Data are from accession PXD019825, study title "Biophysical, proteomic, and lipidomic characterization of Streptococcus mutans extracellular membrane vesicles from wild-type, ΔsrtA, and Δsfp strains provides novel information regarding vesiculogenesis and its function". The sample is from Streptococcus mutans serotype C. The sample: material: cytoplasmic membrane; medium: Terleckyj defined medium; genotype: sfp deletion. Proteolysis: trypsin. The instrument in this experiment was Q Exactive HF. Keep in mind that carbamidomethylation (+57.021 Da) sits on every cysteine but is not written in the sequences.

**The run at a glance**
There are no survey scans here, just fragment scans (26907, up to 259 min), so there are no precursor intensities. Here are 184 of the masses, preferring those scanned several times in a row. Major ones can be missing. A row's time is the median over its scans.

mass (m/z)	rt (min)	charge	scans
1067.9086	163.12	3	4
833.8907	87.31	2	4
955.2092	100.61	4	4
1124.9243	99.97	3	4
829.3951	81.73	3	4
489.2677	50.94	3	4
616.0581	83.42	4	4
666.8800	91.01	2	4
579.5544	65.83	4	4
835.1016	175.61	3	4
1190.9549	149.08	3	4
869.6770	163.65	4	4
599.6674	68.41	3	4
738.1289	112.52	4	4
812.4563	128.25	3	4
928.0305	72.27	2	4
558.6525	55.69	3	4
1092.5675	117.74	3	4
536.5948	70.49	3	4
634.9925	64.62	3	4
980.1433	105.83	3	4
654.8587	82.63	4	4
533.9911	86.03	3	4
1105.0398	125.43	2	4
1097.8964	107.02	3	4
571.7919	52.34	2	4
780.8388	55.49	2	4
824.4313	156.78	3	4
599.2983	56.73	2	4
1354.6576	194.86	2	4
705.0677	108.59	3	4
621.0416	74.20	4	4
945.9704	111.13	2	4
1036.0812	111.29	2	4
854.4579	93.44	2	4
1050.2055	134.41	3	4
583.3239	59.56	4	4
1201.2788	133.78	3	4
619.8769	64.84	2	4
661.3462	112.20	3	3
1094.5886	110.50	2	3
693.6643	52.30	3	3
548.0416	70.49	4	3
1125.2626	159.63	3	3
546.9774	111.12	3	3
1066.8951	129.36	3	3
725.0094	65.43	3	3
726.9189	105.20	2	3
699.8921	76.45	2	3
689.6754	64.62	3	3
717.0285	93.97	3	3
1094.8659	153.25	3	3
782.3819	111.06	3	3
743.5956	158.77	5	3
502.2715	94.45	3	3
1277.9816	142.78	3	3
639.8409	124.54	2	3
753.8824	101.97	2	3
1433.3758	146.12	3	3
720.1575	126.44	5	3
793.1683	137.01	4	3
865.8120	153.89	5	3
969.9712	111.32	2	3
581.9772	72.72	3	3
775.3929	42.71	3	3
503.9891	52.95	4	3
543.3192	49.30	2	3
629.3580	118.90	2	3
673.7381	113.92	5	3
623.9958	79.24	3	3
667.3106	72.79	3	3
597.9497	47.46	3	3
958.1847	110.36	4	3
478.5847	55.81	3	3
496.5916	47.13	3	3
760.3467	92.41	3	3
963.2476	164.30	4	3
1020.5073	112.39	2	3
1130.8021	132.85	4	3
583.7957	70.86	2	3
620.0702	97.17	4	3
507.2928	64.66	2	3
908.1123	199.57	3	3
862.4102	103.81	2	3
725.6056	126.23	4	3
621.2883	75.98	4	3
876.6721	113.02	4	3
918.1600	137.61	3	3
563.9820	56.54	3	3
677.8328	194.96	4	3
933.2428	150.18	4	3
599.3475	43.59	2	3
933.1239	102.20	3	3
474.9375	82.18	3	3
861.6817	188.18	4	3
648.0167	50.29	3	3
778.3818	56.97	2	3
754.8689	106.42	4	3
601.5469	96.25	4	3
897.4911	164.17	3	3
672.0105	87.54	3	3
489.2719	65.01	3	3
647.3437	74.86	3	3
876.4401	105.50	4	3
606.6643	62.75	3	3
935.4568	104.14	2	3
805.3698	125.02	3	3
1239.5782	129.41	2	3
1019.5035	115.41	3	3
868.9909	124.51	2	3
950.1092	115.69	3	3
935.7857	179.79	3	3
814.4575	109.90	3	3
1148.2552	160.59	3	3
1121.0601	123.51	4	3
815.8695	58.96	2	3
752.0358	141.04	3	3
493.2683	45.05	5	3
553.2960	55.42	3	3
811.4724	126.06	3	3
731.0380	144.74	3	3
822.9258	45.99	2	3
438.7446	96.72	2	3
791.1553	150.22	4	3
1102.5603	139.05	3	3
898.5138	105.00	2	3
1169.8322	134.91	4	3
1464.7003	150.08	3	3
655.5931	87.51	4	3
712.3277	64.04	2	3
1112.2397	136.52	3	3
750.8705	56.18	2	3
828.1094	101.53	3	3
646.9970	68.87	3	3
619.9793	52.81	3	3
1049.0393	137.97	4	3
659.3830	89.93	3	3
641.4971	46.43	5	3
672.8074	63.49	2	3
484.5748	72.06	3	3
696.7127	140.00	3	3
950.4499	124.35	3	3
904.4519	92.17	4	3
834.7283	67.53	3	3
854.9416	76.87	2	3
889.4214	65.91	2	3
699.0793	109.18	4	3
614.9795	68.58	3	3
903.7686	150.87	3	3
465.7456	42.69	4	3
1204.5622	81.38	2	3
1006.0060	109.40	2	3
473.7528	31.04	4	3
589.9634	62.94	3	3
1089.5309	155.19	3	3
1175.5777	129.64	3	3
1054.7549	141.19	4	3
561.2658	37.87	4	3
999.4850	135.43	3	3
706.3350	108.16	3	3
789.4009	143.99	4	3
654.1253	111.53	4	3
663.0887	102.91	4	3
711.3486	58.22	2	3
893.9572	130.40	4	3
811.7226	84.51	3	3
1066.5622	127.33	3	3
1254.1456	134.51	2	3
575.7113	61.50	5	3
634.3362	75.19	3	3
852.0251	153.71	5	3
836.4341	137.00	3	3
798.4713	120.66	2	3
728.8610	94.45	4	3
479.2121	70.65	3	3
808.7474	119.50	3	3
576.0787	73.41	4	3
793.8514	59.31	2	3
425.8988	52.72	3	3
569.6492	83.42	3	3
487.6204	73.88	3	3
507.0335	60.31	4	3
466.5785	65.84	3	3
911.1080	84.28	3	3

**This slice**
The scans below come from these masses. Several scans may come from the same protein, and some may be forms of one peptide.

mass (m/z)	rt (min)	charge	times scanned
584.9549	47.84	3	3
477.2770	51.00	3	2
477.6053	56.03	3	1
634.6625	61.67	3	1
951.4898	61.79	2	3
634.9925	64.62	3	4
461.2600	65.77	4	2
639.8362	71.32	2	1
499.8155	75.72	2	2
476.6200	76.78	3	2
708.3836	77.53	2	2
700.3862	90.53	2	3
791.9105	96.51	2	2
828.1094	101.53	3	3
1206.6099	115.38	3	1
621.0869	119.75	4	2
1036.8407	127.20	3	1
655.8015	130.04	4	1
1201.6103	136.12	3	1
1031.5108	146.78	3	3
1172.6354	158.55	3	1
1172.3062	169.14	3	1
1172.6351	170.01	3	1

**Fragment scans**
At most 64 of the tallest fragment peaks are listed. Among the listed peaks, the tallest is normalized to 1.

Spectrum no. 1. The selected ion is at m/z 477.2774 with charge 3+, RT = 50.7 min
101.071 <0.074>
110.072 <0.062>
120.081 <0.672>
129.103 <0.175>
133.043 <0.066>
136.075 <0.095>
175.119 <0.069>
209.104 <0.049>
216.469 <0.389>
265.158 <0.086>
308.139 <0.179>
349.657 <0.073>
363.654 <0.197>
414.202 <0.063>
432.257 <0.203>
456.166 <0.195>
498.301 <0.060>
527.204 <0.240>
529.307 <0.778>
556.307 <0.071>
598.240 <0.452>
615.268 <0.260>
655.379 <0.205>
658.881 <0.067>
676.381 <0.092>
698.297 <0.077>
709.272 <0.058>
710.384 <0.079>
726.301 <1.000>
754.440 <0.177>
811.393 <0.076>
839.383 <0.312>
Fragment annotation:
175.119: y1
432.257: y4
529.307: y5
265.158: y5²⁺
676.381: y6
556.307: b5
655.379: b6
754.440: b7
414.202: internal GQEV
101.071: imm Q
120.081: imm F
Peptide call: KLGQEVVFPGVTR
Chance of being right: 99%
From: a variant or close relative of Phosphoglycerate kinase (pgk, Q8DVV2)

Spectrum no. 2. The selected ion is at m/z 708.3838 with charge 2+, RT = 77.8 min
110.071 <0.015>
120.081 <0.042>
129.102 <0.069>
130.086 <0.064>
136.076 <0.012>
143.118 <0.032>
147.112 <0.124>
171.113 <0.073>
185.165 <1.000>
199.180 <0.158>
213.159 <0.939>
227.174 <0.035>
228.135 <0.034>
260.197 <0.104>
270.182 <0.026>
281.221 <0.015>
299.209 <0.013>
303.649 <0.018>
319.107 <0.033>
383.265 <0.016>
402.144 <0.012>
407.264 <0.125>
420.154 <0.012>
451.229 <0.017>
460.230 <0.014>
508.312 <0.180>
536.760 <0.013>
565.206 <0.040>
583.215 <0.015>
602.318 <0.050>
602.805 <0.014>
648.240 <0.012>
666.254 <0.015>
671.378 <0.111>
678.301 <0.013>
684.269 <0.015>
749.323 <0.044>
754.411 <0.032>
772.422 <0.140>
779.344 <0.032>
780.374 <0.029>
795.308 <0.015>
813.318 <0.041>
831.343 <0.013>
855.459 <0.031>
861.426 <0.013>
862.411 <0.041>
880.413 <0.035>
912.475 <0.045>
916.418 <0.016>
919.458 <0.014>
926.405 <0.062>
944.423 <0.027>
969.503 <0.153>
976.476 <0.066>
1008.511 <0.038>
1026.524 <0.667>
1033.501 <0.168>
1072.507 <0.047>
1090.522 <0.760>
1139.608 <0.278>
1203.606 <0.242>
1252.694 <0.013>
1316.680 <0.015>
Fragment annotation:
147.112: y1
260.197: y2
407.264: y3
508.312: y4
671.378: y5
772.422: y6
919.458: y7
460.230: y7²⁺
976.476: y8
1033.501: y9
1090.522: y10
1203.606: y11
1316.680: y12
213.159: b2
383.265: b4
129.102: y1-H2O
130.086: y1-NH3
754.411: y6-H2O
855.459: y7-CH4SO
451.229: y7-H2O²⁺
912.475: y8-CH4SO
969.503: y9-CH4SO
1026.524: y10-CH4SO
1072.507: y10-H2O
536.760: y10-H2O²⁺
1139.608: y11-CH4SO
1252.694: y12-CH4SO
185.165: a2
143.118: internal IG-CO
171.113: internal IG
199.180: internal LI-CO
227.174: internal LI
228.135: internal IGG
319.107: internal GGGM(ox)
120.081: imm F
136.076: imm Y
Peptide call: VLIGGGM(ox)TYTFLK
Chance of being right: 99%
From: Phosphoglycerate kinase (pgk, Q8DVV2)

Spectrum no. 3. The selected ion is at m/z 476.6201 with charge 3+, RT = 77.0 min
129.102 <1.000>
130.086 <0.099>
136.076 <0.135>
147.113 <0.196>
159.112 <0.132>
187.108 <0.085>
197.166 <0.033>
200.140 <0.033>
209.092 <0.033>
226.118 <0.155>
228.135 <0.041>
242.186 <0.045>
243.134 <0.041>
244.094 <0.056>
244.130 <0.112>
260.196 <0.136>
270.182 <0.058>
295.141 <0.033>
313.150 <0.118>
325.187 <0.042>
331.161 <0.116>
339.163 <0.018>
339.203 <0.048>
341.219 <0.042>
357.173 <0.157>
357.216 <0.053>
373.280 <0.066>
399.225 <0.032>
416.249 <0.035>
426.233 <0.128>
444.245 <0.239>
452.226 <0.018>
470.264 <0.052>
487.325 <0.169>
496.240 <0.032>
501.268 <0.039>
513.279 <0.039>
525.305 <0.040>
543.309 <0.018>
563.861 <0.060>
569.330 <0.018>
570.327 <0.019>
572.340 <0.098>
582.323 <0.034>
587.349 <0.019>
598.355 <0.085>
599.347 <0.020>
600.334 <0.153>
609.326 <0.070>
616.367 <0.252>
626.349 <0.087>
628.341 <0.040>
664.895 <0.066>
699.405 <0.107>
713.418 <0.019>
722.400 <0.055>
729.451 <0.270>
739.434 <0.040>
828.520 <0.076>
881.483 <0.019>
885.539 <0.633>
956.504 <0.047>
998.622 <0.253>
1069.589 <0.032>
Fragment annotation:
147.113: y1
260.196: y2
373.280: y3
487.325: y4
616.367: y5
729.451: y6
828.520: y7
885.539: y8
998.622: y9
563.861: y10²⁺
664.895: y12²⁺
187.108: b2
543.309: b5
600.334: b6
699.405: b7
129.102: y1-H2O
130.086: y1-NH3
242.186: y2-H2O
598.355: y5-H2O
525.305: b5-H2O
582.323: b6-H2O
159.112: a2
572.340: a6
200.140: internal NL-CO
228.135: internal NL
243.134: internal IE
244.094: internal EN
244.130: internal DK
270.182: internal IGV
313.150: internal SDK-H2O
331.161: internal SDK
341.219: internal NLL
399.225: internal GVIE
444.245: internal SDKI
470.264: internal IENL
Peptide call: VSDKIGVIENLLK
Chance of being right: 99%
From: Phosphoglycerate kinase (pgk, Q8DVV2)

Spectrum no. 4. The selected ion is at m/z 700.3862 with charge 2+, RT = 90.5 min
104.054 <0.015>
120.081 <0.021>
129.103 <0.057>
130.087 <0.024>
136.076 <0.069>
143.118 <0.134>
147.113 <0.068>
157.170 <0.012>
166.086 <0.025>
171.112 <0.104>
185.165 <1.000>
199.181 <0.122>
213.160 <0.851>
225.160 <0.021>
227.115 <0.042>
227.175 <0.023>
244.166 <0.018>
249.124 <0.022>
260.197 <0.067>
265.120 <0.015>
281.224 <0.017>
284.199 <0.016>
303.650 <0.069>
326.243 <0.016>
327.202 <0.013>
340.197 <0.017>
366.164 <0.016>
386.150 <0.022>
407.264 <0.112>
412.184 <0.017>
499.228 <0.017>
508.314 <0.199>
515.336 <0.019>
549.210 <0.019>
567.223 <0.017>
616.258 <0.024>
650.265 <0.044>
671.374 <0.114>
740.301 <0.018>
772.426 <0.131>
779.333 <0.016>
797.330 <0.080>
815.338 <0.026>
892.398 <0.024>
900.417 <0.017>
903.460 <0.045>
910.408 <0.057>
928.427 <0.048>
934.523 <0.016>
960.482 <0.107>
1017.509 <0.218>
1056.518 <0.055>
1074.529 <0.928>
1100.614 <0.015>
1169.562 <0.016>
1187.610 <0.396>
Compared with scan 2, the neutral mass is about 16.00 Da lighter. Recurring here: scan 2's b2, y1, y2, y3, y4, y5 and y6. Moved by the same mass: scan 2's y7 to 903.460, y8 to 960.482, y9 to 1017.509, y10 to 1074.529, y11 to 1187.610.
Fragment annotation:
147.113: y1
260.197: y2
407.264: y3
508.314: y4
671.374: y5
772.426: y6
903.460: y7
960.482: y8
1017.509: y9
1074.529: y10
1187.610: y11
213.160: b2
326.243: b3
129.103: y1-H2O
130.087: y1-NH3
1056.518: y10-H2O
185.165: a2
143.118: internal IG-CO
171.112: internal IG
199.181: internal LI-CO
227.175: internal LI
249.124: internal TF
265.120: internal TY
284.199: internal LIG
366.164: internal TYT
412.184: internal YTF
104.054: imm M
120.081: imm F
136.076: imm Y
Peptide call: VLIGGGMTYTFLK
Chance of being right: 99%
From: Phosphoglycerate kinase (pgk, Q8DVV2)

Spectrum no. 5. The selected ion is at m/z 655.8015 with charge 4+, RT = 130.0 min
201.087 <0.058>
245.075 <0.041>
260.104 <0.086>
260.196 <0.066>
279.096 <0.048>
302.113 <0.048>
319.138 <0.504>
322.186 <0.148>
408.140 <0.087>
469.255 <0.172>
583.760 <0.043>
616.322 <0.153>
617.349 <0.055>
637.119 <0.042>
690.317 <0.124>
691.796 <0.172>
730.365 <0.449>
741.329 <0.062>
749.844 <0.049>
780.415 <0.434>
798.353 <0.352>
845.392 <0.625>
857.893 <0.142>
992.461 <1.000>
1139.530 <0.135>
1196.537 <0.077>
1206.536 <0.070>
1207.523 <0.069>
Fragment annotation: no ion series assigned
Peptide call: no peptide assigned

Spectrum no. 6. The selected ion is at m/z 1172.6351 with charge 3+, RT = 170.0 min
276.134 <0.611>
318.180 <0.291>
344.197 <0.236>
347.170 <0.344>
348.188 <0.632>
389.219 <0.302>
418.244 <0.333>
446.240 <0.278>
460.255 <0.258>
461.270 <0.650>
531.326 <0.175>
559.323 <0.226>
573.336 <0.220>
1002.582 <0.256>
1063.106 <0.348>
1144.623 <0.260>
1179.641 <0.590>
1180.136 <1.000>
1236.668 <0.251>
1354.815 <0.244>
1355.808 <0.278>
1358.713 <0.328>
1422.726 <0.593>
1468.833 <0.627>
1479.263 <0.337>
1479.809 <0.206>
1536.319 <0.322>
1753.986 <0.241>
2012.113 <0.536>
Fragment annotation:
348.188: y4
461.270: y5
1002.582: y10
1354.815: y13
1753.986: y17
2012.113: y19
1063.106: y20²⁺
1144.623: y21²⁺
1180.136: y22²⁺
1236.668: y23²⁺
1422.726: y26²⁺
1479.263: y27²⁺
446.240: b5
559.323: b6
418.244: a5
531.326: a6
276.134: internal AGF
318.180: internal GFL
389.219: internal AGFL
1355.808: y13 iso1
Peptide call: AVAGFLLENEIAYIQ(deam)EAVDNPVRPFIAILGGSK
Chance of being right: 60%
Also possible: AVAGFLLENEIAYIQEAVDN(deam)PVRPFIAILGGSK (prob. 20%)
The peaks do not settle the modification site.
From: Phosphoglycerate kinase (pgk, Q8DVV2), if the peptide is right

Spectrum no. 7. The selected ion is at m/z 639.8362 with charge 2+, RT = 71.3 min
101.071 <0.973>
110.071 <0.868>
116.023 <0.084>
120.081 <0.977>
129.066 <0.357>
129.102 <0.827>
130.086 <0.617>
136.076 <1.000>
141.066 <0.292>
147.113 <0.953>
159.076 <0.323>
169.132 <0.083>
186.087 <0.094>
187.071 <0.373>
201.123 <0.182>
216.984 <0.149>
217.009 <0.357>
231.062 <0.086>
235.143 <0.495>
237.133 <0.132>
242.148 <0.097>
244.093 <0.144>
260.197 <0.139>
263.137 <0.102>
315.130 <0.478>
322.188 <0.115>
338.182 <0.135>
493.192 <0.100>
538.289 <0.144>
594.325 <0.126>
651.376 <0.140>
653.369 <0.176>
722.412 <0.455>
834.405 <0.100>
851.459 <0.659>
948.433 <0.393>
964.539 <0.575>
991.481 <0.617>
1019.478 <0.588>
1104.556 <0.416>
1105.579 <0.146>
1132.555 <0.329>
Fragment annotation: no ion series assigned
Peptide call: not identified

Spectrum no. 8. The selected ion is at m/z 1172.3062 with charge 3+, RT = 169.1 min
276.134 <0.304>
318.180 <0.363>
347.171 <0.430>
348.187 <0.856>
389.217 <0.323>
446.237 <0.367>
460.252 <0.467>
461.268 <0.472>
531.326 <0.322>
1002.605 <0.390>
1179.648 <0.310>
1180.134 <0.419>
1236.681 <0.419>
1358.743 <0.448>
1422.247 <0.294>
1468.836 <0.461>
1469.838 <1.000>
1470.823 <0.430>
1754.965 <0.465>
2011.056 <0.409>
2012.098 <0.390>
Fragment annotation:
348.187: y4
461.268: y5
1002.605: y10
1468.836: y14
1179.648: y22²⁺
1422.247: y26²⁺
446.237: b5
276.134: internal AGF
318.180: internal GFL
389.217: internal AGFL
Peptide call: AVAGFLLENEIAYIQEAVDNPVRPFIAILGGSK
Chance of being right: 60%
From: Phosphoglycerate kinase (pgk, Q8DVV2), if the peptide is right

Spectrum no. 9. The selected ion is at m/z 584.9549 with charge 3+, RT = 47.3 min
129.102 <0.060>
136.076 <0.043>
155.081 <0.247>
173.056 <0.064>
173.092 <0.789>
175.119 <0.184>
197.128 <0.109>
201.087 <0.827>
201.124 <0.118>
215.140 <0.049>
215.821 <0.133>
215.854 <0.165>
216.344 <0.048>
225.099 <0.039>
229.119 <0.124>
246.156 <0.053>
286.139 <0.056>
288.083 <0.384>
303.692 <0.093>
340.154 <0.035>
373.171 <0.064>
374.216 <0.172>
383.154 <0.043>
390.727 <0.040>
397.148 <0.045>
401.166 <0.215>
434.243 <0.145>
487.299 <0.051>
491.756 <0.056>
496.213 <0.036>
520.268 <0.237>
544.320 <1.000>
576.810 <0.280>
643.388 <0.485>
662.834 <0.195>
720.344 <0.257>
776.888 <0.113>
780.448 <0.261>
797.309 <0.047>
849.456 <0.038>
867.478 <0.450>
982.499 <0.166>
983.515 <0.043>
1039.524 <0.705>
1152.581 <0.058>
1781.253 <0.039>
Fragment annotation:
175.119: y1
246.156: y2
374.216: y3
487.299: y4
544.320: y5
643.388: y6
780.448: y7
390.727: y7²⁺
867.478: y8
434.243: y8²⁺
982.499: y9
491.756: y9²⁺
1039.524: y10
520.268: y10²⁺
576.810: y11²⁺
662.834: y13²⁺
720.344: y14²⁺
776.888: y15²⁺
201.087: b2
173.092: a2
173.056: internal DG
201.124: internal ID-CO
225.099: internal SH
229.119: internal ID
286.139: internal IDG
288.083: internal DGD
373.171: internal IGDS
397.148: internal GDSH
401.166: internal IDGD
Peptide call: AEIDGDIGDSHVGLQAR
Chance of being right: 99%
From: Protein RecA (recA, P27624)

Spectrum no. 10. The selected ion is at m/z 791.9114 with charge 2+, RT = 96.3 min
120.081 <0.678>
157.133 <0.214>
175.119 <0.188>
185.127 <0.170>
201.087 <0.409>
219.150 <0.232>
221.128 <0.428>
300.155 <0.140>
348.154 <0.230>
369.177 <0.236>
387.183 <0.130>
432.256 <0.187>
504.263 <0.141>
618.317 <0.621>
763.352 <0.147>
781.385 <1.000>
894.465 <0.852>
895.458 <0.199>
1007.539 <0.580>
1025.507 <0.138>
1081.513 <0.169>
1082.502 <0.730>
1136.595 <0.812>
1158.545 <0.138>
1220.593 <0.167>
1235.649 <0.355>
Fragment annotation:
175.119: y1
432.256: y4
618.317: y6
781.385: y7
894.465: y8
1007.539: y9
1136.595: y10
1235.649: y11
201.087: b2
348.154: b3
300.155: internal EGI
120.081: imm F
Peptide call: EAFVEIIYGEGISR
Chance of being right: 99%
From: Protein RecA (recA, P27624)

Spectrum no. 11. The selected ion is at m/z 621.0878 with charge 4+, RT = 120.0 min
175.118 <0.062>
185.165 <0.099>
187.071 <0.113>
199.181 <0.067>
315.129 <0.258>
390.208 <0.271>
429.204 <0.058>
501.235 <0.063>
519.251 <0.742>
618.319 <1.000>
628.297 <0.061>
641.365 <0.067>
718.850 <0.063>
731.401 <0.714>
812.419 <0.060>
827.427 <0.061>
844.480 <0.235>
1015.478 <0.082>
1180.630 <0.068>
Fragment annotation:
175.118: y1
390.208: y3
519.251: y4
618.319: y5
731.401: y6
844.480: y7
187.071: b2
315.129: b3
628.297: b6
812.419: b8
501.235: y4-H2O
Peptide call: GEQLEAAINALKNGEVLLVENTR
Chance of being right: 90%
From: Phosphoglycerate kinase (pgk, Q8DVV2)

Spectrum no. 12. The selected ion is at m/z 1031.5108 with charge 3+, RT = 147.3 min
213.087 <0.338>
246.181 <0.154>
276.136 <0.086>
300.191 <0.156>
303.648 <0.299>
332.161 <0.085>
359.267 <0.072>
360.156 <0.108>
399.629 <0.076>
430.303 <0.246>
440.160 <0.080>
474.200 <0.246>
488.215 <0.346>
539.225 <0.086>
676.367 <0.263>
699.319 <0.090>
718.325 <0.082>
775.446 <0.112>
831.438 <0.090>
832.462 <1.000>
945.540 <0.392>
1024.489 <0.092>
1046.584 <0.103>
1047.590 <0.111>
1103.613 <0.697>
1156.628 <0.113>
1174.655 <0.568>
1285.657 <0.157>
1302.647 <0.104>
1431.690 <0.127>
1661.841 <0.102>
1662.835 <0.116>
Fragment annotation:
246.181: y2
359.267: y3
430.303: y4
676.367: y6
775.446: y7
832.462: y8
945.540: y9
1046.584: y10
1103.613: y11
1174.655: y12
1661.841: y16
831.438: y16²⁺
300.191: b3
1431.690: b13
1156.628: y12-H2O
1285.657: y13-NH3
1024.489: b10-NH3
213.087: internal PD
276.136: internal FQ
360.156: internal PDF
474.200: internal NPDF
488.215: internal FENP
1047.590: y10 iso1
1662.835: y16 iso1
Peptide call: TVVWNGPMGVFENPDFQAGTIGVMDAIVK
Chance of being right: 90%
From: Phosphoglycerate kinase (pgk, Q8DVV2)

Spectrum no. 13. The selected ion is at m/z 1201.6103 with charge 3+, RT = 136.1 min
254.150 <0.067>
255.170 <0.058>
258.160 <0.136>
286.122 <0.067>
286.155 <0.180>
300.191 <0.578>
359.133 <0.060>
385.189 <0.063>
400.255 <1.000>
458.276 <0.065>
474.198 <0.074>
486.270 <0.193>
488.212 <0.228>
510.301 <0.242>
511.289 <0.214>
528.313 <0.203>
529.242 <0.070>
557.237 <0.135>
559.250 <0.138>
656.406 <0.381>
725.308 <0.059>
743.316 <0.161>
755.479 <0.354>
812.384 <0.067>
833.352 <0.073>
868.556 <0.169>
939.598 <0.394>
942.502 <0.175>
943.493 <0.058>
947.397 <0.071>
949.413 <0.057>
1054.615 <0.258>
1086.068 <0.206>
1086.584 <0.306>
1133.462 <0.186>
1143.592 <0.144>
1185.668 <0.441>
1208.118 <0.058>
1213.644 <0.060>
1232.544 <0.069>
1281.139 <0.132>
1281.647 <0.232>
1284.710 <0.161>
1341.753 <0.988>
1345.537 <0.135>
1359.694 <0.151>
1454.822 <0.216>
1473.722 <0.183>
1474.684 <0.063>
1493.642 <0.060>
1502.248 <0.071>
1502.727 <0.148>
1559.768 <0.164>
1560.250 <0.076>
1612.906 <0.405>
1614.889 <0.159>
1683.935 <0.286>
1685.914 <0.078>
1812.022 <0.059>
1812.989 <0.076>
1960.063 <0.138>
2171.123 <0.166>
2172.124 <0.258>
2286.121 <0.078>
Compared with scan 12, the neutral mass is about 510.30 Da heavier. Shared peaks include that scan's b3. Moved by the same mass, divided by the ion's charge: scan 12's y16 to 2172.124 (y21 here), y16²⁺ to 1086.584 (y21²⁺ here).
Fragment annotation:
400.255: y4
528.313: y5
656.406: y6
755.479: y7
868.556: y8
939.598: y9
1054.615: y10
1185.668: y11
1341.753: y13
1454.822: y14
1612.906: y16
1683.935: y17
1812.989: y18
1960.063: y19
2172.124: y21
1086.584: y21²⁺
1143.592: y22²⁺
1208.118: y23²⁺
1281.647: y24²⁺
1359.694: y26²⁺
1473.722: y28²⁺
1502.248: y29²⁺
300.191: b3
486.270: b4
511.289: y5-NH3
458.276: a4
254.150: internal PGV
258.160: internal VW-CO
286.122: internal GPM
286.155: internal VW
385.189: internal PMGV
474.198: internal NPDF
488.212: internal FENP
Peptide call: TVVWNGPMGVFENPDFQ(deam)AGTIGVMDAIVKQPGVK
Chance of being right: 80%
Also possible: TVVWNGPMGVFEN(deam)PDFQAGTIGVMDAIVKQPGVK (prob. 15%)
The peaks do not settle the modification site.
From: Phosphoglycerate kinase (pgk, Q8DVV2)

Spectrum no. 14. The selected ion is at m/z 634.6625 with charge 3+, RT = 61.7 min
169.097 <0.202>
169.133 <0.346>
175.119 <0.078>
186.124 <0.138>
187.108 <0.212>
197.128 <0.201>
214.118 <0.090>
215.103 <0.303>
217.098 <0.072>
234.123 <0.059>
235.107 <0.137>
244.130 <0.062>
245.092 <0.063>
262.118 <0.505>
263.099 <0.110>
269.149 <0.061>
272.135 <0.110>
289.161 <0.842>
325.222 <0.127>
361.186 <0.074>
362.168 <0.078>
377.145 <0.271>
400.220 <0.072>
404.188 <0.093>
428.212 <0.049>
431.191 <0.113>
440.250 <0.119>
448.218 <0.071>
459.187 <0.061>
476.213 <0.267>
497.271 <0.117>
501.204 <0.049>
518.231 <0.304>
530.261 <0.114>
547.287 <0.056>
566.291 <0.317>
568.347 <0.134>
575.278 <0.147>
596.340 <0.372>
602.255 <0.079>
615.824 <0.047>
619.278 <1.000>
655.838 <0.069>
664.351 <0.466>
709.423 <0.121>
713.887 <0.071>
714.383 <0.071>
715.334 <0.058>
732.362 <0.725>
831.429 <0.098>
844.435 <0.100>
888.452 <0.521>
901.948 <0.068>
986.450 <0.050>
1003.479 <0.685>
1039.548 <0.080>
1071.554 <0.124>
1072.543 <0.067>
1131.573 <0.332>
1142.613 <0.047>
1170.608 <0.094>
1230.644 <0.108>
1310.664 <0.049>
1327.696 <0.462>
Fragment annotation:
175.119: y1
289.161: y2
404.188: y3
518.231: y4
619.278: y5
732.362: y6
831.429: y7
888.452: y8
1003.479: y9
1131.573: y10
566.291: y10²⁺
1230.644: y11
615.824: y11²⁺
1327.696: y12
664.351: y12²⁺
713.887: y13²⁺
844.435: y15²⁺
901.948: y16²⁺
215.103: b2
362.168: b3
476.213: b4
575.278: b5
1071.554: b10
1170.608: b11
272.135: y2-NH3
501.204: y4-NH3
602.255: y5-NH3
715.334: y6-NH3
986.450: y9-NH3
1310.664: y12-NH3
655.838: y12-NH3²⁺
459.187: b4-NH3
187.108: a2
448.218: a4
547.287: a5
1142.613: a11
169.133: internal VP-CO
186.124: internal NV-CO
197.128: internal VP
214.118: internal NV
234.123: internal FN-CO
244.130: internal KD
262.118: internal FN
325.222: internal PVK
361.186: internal FNV
377.145: internal DFN
400.220: internal VKDG
440.250: internal PVKD
497.271: internal PVKDG
596.340: internal PVKDGV
714.383: y13²⁺ iso1
Peptide call: VDFNVPVKDGVITNDNR
Chance of being right: 99%
From: Phosphoglycerate kinase (pgk, Q8DVV2)

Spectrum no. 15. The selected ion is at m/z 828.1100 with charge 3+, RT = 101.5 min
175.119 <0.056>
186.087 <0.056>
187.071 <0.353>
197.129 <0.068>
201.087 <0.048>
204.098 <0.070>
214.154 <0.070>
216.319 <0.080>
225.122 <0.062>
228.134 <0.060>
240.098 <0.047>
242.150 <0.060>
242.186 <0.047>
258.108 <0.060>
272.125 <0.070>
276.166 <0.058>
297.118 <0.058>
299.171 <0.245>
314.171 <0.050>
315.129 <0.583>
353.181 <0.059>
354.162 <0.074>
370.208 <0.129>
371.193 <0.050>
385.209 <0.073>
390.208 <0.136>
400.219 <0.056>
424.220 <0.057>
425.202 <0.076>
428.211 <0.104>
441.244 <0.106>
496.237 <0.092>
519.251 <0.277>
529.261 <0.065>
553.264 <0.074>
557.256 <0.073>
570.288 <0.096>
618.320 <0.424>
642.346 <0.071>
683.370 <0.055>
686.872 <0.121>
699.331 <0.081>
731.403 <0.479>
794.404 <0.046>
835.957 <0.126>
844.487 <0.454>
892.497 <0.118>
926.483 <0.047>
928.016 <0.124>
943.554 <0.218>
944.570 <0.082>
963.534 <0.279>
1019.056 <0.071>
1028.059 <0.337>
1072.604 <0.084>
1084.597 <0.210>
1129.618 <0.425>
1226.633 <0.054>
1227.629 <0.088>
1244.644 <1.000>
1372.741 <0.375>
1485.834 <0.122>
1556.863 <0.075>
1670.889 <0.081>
Relative to scan 11, this peptide measures about 0.99 Da heavier. Recurring here: that scan's b2, b3, y1, y3, y4, y5, y6 and y7.
Fragment annotation:
175.119: y1
276.166: y2
390.208: y3
519.251: y4
618.320: y5
731.403: y6
844.487: y7
943.554: y8
1072.604: y9
1129.618: y10
1244.644: y11
1372.741: y12
686.872: y12²⁺
1485.834: y13
1556.863: y14
1670.889: y15
835.957: y15²⁺
892.497: y16²⁺
928.016: y17²⁺
963.534: y18²⁺
1028.059: y19²⁺
1084.597: y20²⁺
187.071: b2
315.129: b3
428.211: b4
557.256: b5
699.331: b7
1226.633: y11-H2O
1227.629: y11-NH3
1019.056: y19-H2O²⁺
297.118: b3-H2O
794.404: b8-H2O
400.219: a4
529.261: a5
186.087: internal NA
201.087: internal EA
214.154: internal QL-CO
228.134: internal IN
240.098: internal EQ-H2O
242.150: internal QL
242.186: internal LK
258.108: internal EQ
272.125: internal EAA
299.171: internal AIN
314.171: internal LEA
353.181: internal EQL-H2O
370.208: internal AAIN
371.193: internal EQL
385.209: internal LEAA
Peptide call: GEQLEAAINALKN(deam)GEVLLVENTR
Chance of being right: 99%
From: Phosphoglycerate kinase (pgk, Q8DVV2)

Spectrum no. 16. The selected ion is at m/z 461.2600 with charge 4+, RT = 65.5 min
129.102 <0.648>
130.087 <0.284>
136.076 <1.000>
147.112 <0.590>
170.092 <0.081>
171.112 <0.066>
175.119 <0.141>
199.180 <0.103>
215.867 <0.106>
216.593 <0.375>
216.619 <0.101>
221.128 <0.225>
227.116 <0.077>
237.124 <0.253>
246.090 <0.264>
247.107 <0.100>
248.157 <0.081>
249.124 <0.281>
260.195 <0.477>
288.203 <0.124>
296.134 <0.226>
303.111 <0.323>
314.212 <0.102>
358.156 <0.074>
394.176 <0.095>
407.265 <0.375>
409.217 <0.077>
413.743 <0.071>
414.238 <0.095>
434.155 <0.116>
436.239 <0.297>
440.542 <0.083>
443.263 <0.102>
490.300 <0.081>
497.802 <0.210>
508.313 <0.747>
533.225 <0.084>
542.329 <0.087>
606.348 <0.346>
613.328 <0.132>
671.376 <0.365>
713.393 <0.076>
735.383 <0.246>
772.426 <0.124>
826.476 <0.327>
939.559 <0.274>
Against scan 4, this peptide measures about 442.25 Da heavier. The peaks in common include scan 4's y1, y2, y3, y4, y5 and y6.
Fragment annotation:
147.112: y1
260.195: y2
407.265: y3
508.313: y4
671.376: y5
772.426: y6
443.263: b4
542.329: b5
939.559: b10
129.102: y1-H2O
130.087: y1-NH3
490.300: y4-H2O
171.112: internal IG
221.128: internal TF-CO
249.124: internal TF
136.076: imm Y
Peptide call: KADKVLIGGGMTYTFLK
Chance of being right: 99%
From: Phosphoglycerate kinase (pgk, Q8DVV2)
Probable second peptide in the scan: NMGMVIEGISTTK/3 at m/z 460.90, with b2 246.090, b3 303.111, b4 434.155, y4 436.239, y6 606.348, y7 735.383

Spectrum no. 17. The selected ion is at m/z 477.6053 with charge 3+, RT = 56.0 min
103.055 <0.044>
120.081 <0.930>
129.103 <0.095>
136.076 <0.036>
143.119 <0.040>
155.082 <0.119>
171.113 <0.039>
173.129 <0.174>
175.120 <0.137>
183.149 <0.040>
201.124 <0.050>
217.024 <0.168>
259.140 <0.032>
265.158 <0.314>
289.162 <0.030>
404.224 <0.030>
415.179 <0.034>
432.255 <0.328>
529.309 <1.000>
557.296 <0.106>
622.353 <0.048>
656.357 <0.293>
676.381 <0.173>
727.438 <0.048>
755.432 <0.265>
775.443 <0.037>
Compared with scan 1, the neutral mass is about 0.98 Da heavier. Shared peaks include scan 1's y1, y4, y5, y5²⁺ and y6. Shifted by that mass: scan 1's b5 to 557.296, b6 to 656.357, b7 to 755.432.
Fragment annotation:
175.120: y1
432.255: y4
529.309: y5
265.158: y5²⁺
676.381: y6
775.443: y7
557.296: b5
656.357: b6
755.432: b7
259.140: y2-NH3
727.438: a7
143.119: internal LG-CO
155.082: internal PG
171.113: internal LG
173.129: internal VT-CO
201.124: internal VT
415.179: internal GQ(deam)EV
120.081: imm F
Peptide call: KLGQ(deam)EVVFPGVTR
Chance of being right: 95%
From: a variant or close relative of Phosphoglycerate kinase (pgk, Q8DVV2)

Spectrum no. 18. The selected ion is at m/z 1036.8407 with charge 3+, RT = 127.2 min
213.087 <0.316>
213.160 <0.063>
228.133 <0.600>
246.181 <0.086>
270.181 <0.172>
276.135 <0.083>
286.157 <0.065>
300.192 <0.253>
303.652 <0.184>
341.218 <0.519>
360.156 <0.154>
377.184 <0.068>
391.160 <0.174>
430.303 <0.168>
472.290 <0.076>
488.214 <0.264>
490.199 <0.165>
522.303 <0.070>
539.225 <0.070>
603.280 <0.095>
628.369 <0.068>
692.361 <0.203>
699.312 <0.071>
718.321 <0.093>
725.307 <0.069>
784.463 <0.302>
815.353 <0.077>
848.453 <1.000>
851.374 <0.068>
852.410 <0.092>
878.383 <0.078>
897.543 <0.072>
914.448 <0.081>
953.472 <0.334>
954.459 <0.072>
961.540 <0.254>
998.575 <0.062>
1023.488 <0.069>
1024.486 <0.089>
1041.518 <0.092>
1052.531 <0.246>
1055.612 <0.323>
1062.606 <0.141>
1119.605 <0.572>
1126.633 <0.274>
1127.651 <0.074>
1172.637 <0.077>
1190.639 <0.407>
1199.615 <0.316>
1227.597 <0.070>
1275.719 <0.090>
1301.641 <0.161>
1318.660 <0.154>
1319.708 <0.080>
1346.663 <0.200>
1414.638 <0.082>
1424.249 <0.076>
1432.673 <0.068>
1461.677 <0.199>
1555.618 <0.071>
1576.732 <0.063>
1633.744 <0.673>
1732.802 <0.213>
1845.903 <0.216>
Against scan 12, the neutral mass is about 15.99 Da heavier. The peaks in common include scan 12's b3, y2 and y4. Shifted by that mass: scan 12's y6 to 692.361, y8 to 848.453, y9 to 961.540, y11 to 1119.605, y12 to 1190.639.
Fragment annotation:
246.181: y2
430.303: y4
692.361: y6
848.453: y8
961.540: y9
1119.605: y11
1190.639: y12
300.192: b3
1041.518: b10
628.369: y6-CH4SO
897.543: y9-CH4SO
1055.612: y11-CH4SO
1172.637: y12-H2O
1024.486: b10-NH3
1414.638: b13-NH3
270.181: internal IGV
360.156: internal PDF
391.160: internal FEN
488.214: internal FENP
Peptide call: TVVWNGPMGVFENPDFQAGTIGVM(ox)DAIVK
Chance of being right: 90%
From: Phosphoglycerate kinase (pgk, Q8DVV2)
Probable second peptide in the scan: VQLVGDDFFVTNTDYLAR/2 at m/z 1037.02, with b2 228.133, b3 341.218, y4 522.303, y8 953.472, y9 1052.531, y13 1576.732, y14 1633.744, y16 1845.903

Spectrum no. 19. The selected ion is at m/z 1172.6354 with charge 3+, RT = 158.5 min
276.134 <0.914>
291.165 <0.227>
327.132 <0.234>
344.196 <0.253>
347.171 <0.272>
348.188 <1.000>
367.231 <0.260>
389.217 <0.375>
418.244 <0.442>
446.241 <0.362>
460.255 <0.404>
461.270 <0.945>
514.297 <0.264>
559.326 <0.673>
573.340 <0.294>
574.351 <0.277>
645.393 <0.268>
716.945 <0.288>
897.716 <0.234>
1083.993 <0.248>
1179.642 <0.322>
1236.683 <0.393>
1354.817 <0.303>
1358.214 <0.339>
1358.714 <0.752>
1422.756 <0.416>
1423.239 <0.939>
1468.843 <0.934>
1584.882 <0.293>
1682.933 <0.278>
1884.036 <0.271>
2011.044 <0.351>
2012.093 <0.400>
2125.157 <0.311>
Fragment annotation:
291.165: y3
348.188: y4
461.270: y5
574.351: y6
645.393: y7
1354.817: y13
1584.882: y15
1884.036: y18
2012.093: y19
2125.157: y20
1236.683: y23²⁺
1358.214: y25²⁺
1422.756: y26²⁺
446.241: b5
559.326: b6
418.244: a5
276.134: internal AGF
389.217: internal AGFL
1358.714: y25²⁺ iso1
Peptide call: AVAGFLLENEIAYIQEAVDN(deam)PVRPFIAILGGSK
Chance of being right: 55%
Also possible: AVAGFLLENEIAYIQ(deam)EAVDNPVRPFIAILGGSK (prob. 15%); AVAGFLLEN(deam)EIAYIQEAVDNPVRPFIAILGGSK (prob. 10%)
The peaks do not settle the modification site.
From: Phosphoglycerate kinase (pgk, Q8DVV2), if the peptide is right

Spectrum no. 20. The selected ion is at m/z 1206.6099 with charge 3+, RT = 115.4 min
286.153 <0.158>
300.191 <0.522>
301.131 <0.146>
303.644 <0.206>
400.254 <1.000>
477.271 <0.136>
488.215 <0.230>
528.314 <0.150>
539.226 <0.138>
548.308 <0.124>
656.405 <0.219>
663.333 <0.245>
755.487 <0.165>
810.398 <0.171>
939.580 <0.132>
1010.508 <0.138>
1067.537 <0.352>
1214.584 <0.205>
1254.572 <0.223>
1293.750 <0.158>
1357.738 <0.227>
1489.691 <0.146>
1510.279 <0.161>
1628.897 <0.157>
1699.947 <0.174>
Compared with scan 18, the neutral mass is about 509.31 Da heavier. Shared peaks include scan 18's b3. Shifted by that mass: that scan's y2 to 755.487 (y7 here), y8 to 1357.738 (y13 here), y11 to 1628.897 (y16 here), y12 to 1699.947 (y17 here).
Fragment annotation:
400.254: y4
528.314: y5
656.405: y6
755.487: y7
939.580: y9
1357.738: y13
1628.897: y16
1699.947: y17
300.191: b3
1293.750: y13-CH4SO
286.153: internal VW
488.215: internal FENP
Peptide call: TVVWNGPMGVFENPDFQAGTIGVM(ox)DAIVKQPGVK
Chance of being right: 90%
From: Phosphoglycerate kinase (pgk, Q8DVV2)

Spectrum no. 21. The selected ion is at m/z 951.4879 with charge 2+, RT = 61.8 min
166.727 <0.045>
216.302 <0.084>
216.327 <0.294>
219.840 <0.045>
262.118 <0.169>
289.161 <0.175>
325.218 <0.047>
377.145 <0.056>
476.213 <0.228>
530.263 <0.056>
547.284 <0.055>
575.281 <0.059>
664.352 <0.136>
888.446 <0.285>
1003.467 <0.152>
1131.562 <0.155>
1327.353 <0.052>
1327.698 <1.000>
Same neutral mass as scan 14, in a different charge state and at about the same time. Shared peaks include that scan's b4, b5, y2, y8, y9, y10, y12 and y12²⁺.
Fragment annotation:
289.161: y2
888.446: y8
1003.467: y9
1131.562: y10
1327.698: y12
664.352: y12²⁺
476.213: b4
575.281: b5
547.284: a5
262.118: internal FN
377.145: internal DFN
Peptide call: VDFNVPVKDGVITNDNR
Chance of being right: 90%
From: Phosphoglycerate kinase (pgk, Q8DVV2)

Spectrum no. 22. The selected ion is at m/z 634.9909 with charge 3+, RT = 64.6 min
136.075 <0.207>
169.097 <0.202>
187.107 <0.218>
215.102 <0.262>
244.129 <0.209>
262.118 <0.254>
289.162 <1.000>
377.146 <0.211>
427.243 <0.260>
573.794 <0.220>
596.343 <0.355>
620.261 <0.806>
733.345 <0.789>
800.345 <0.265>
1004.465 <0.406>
Relative to scan 14, the neutral mass is about 0.99 Da heavier. Shared peaks include scan 14's b2 and y2. Moved by the same mass: that scan's y5 to 620.261, y6 to 733.345, y9 to 1004.465.
Fragment annotation:
289.162: y2
620.261: y5
733.345: y6
1004.465: y9
215.102: b2
187.107: a2
244.129: internal KD
262.118: internal FN
377.146: internal DFN
Peptide call: VDFNVPVKDGVITN(deam)DNR
Chance of being right: 80%
From: Phosphoglycerate kinase (pgk, Q8DVV2), if the peptide is right

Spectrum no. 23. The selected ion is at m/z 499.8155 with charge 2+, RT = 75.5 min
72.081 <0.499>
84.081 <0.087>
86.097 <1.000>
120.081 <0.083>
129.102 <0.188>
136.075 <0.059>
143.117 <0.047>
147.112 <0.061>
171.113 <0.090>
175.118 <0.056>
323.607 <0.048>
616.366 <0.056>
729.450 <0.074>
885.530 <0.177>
Against scan 3, the neutral mass is about 429.22 Da lighter. Shared peaks include that scan's y1, y5 and y6. Moved by the same mass: scan 3's b6 to 171.113 (b2 here).
Fragment annotation:
147.112: y1
616.366: y5
729.450: y6
171.113: b2
129.102: y1-H2O
143.117: a2
72.081: imm V
84.081: imm K-NH3
86.097: imm L/I
Peptide call: IGVIENLLK
Chance of being right: 99%
From: Phosphoglycerate kinase (pgk, Q8DVV2)

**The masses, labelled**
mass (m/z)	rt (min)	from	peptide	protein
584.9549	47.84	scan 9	AEIDGDIGDSHVGLQAR	recA
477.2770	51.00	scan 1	KLGQEVVFPGVTR	a variant or close relative of pgk
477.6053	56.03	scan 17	KLGQ(deam)EVVFPGVTR	a variant or close relative of pgk
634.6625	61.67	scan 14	VDFNVPVKDGVITNDNR	pgk
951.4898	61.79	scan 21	VDFNVPVKDGVITNDNR	pgk
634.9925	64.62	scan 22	VDFNVPVKDGVITN(deam)DNR (uncertain)	pgk, if the peptide is right
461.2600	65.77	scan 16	KADKVLIGGGMTYTFLK	pgk
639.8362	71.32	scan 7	unknown	-
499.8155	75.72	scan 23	IGVIENLLK	pgk
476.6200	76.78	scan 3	VSDKIGVIENLLK	pgk
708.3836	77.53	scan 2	VLIGGGM(ox)TYTFLK	pgk
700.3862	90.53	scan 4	VLIGGGMTYTFLK	pgk
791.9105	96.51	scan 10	EAFVEIIYGEGISR	recA
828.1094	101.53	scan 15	GEQLEAAINALKN(deam)GEVLLVENTR	pgk
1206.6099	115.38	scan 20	TVVWNGPMGVFENPDFQAGTIGVM(ox)DAIVKQPGVK	pgk
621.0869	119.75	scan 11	GEQLEAAINALKNGEVLLVENTR	pgk
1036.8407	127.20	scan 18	TVVWNGPMGVFENPDFQAGTIGVM(ox)DAIVK	pgk
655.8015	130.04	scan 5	unknown	-
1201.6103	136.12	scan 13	TVVWNGPMGVFENPDFQ(deam)AGTIGVMDAIVKQPGVK (site uncertain)	pgk
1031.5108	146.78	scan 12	TVVWNGPMGVFENPDFQAGTIGVMDAIVK	pgk
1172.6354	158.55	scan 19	AVAGFLLENEIAYIQEAVDN(deam)PVRPFIAILGGSK (uncertain)	pgk, if the peptide is right
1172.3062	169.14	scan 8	AVAGFLLENEIAYIQEAVDNPVRPFIAILGGSK (uncertain)	pgk, if the peptide is right
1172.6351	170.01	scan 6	AVAGFLLENEIAYIQ(deam)EAVDNPVRPFIAILGGSK (uncertain)	pgk, if the peptide is right

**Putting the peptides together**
- Scans 1, 2, 3, 4, 11, 12, 13, 14, 15, 16, 17, 18, 20, 21 and 23: 9 peptides of Phosphoglycerate kinase (pgk, Q8DVV2) or of its close relatives. Scans 6, 8, 19 and 22 may belong here too.
- Scans 9 and 10: 2 peptides of Protein RecA (recA, P27624). These scans cover residues 166-182 and 274-287 of its 383 residues.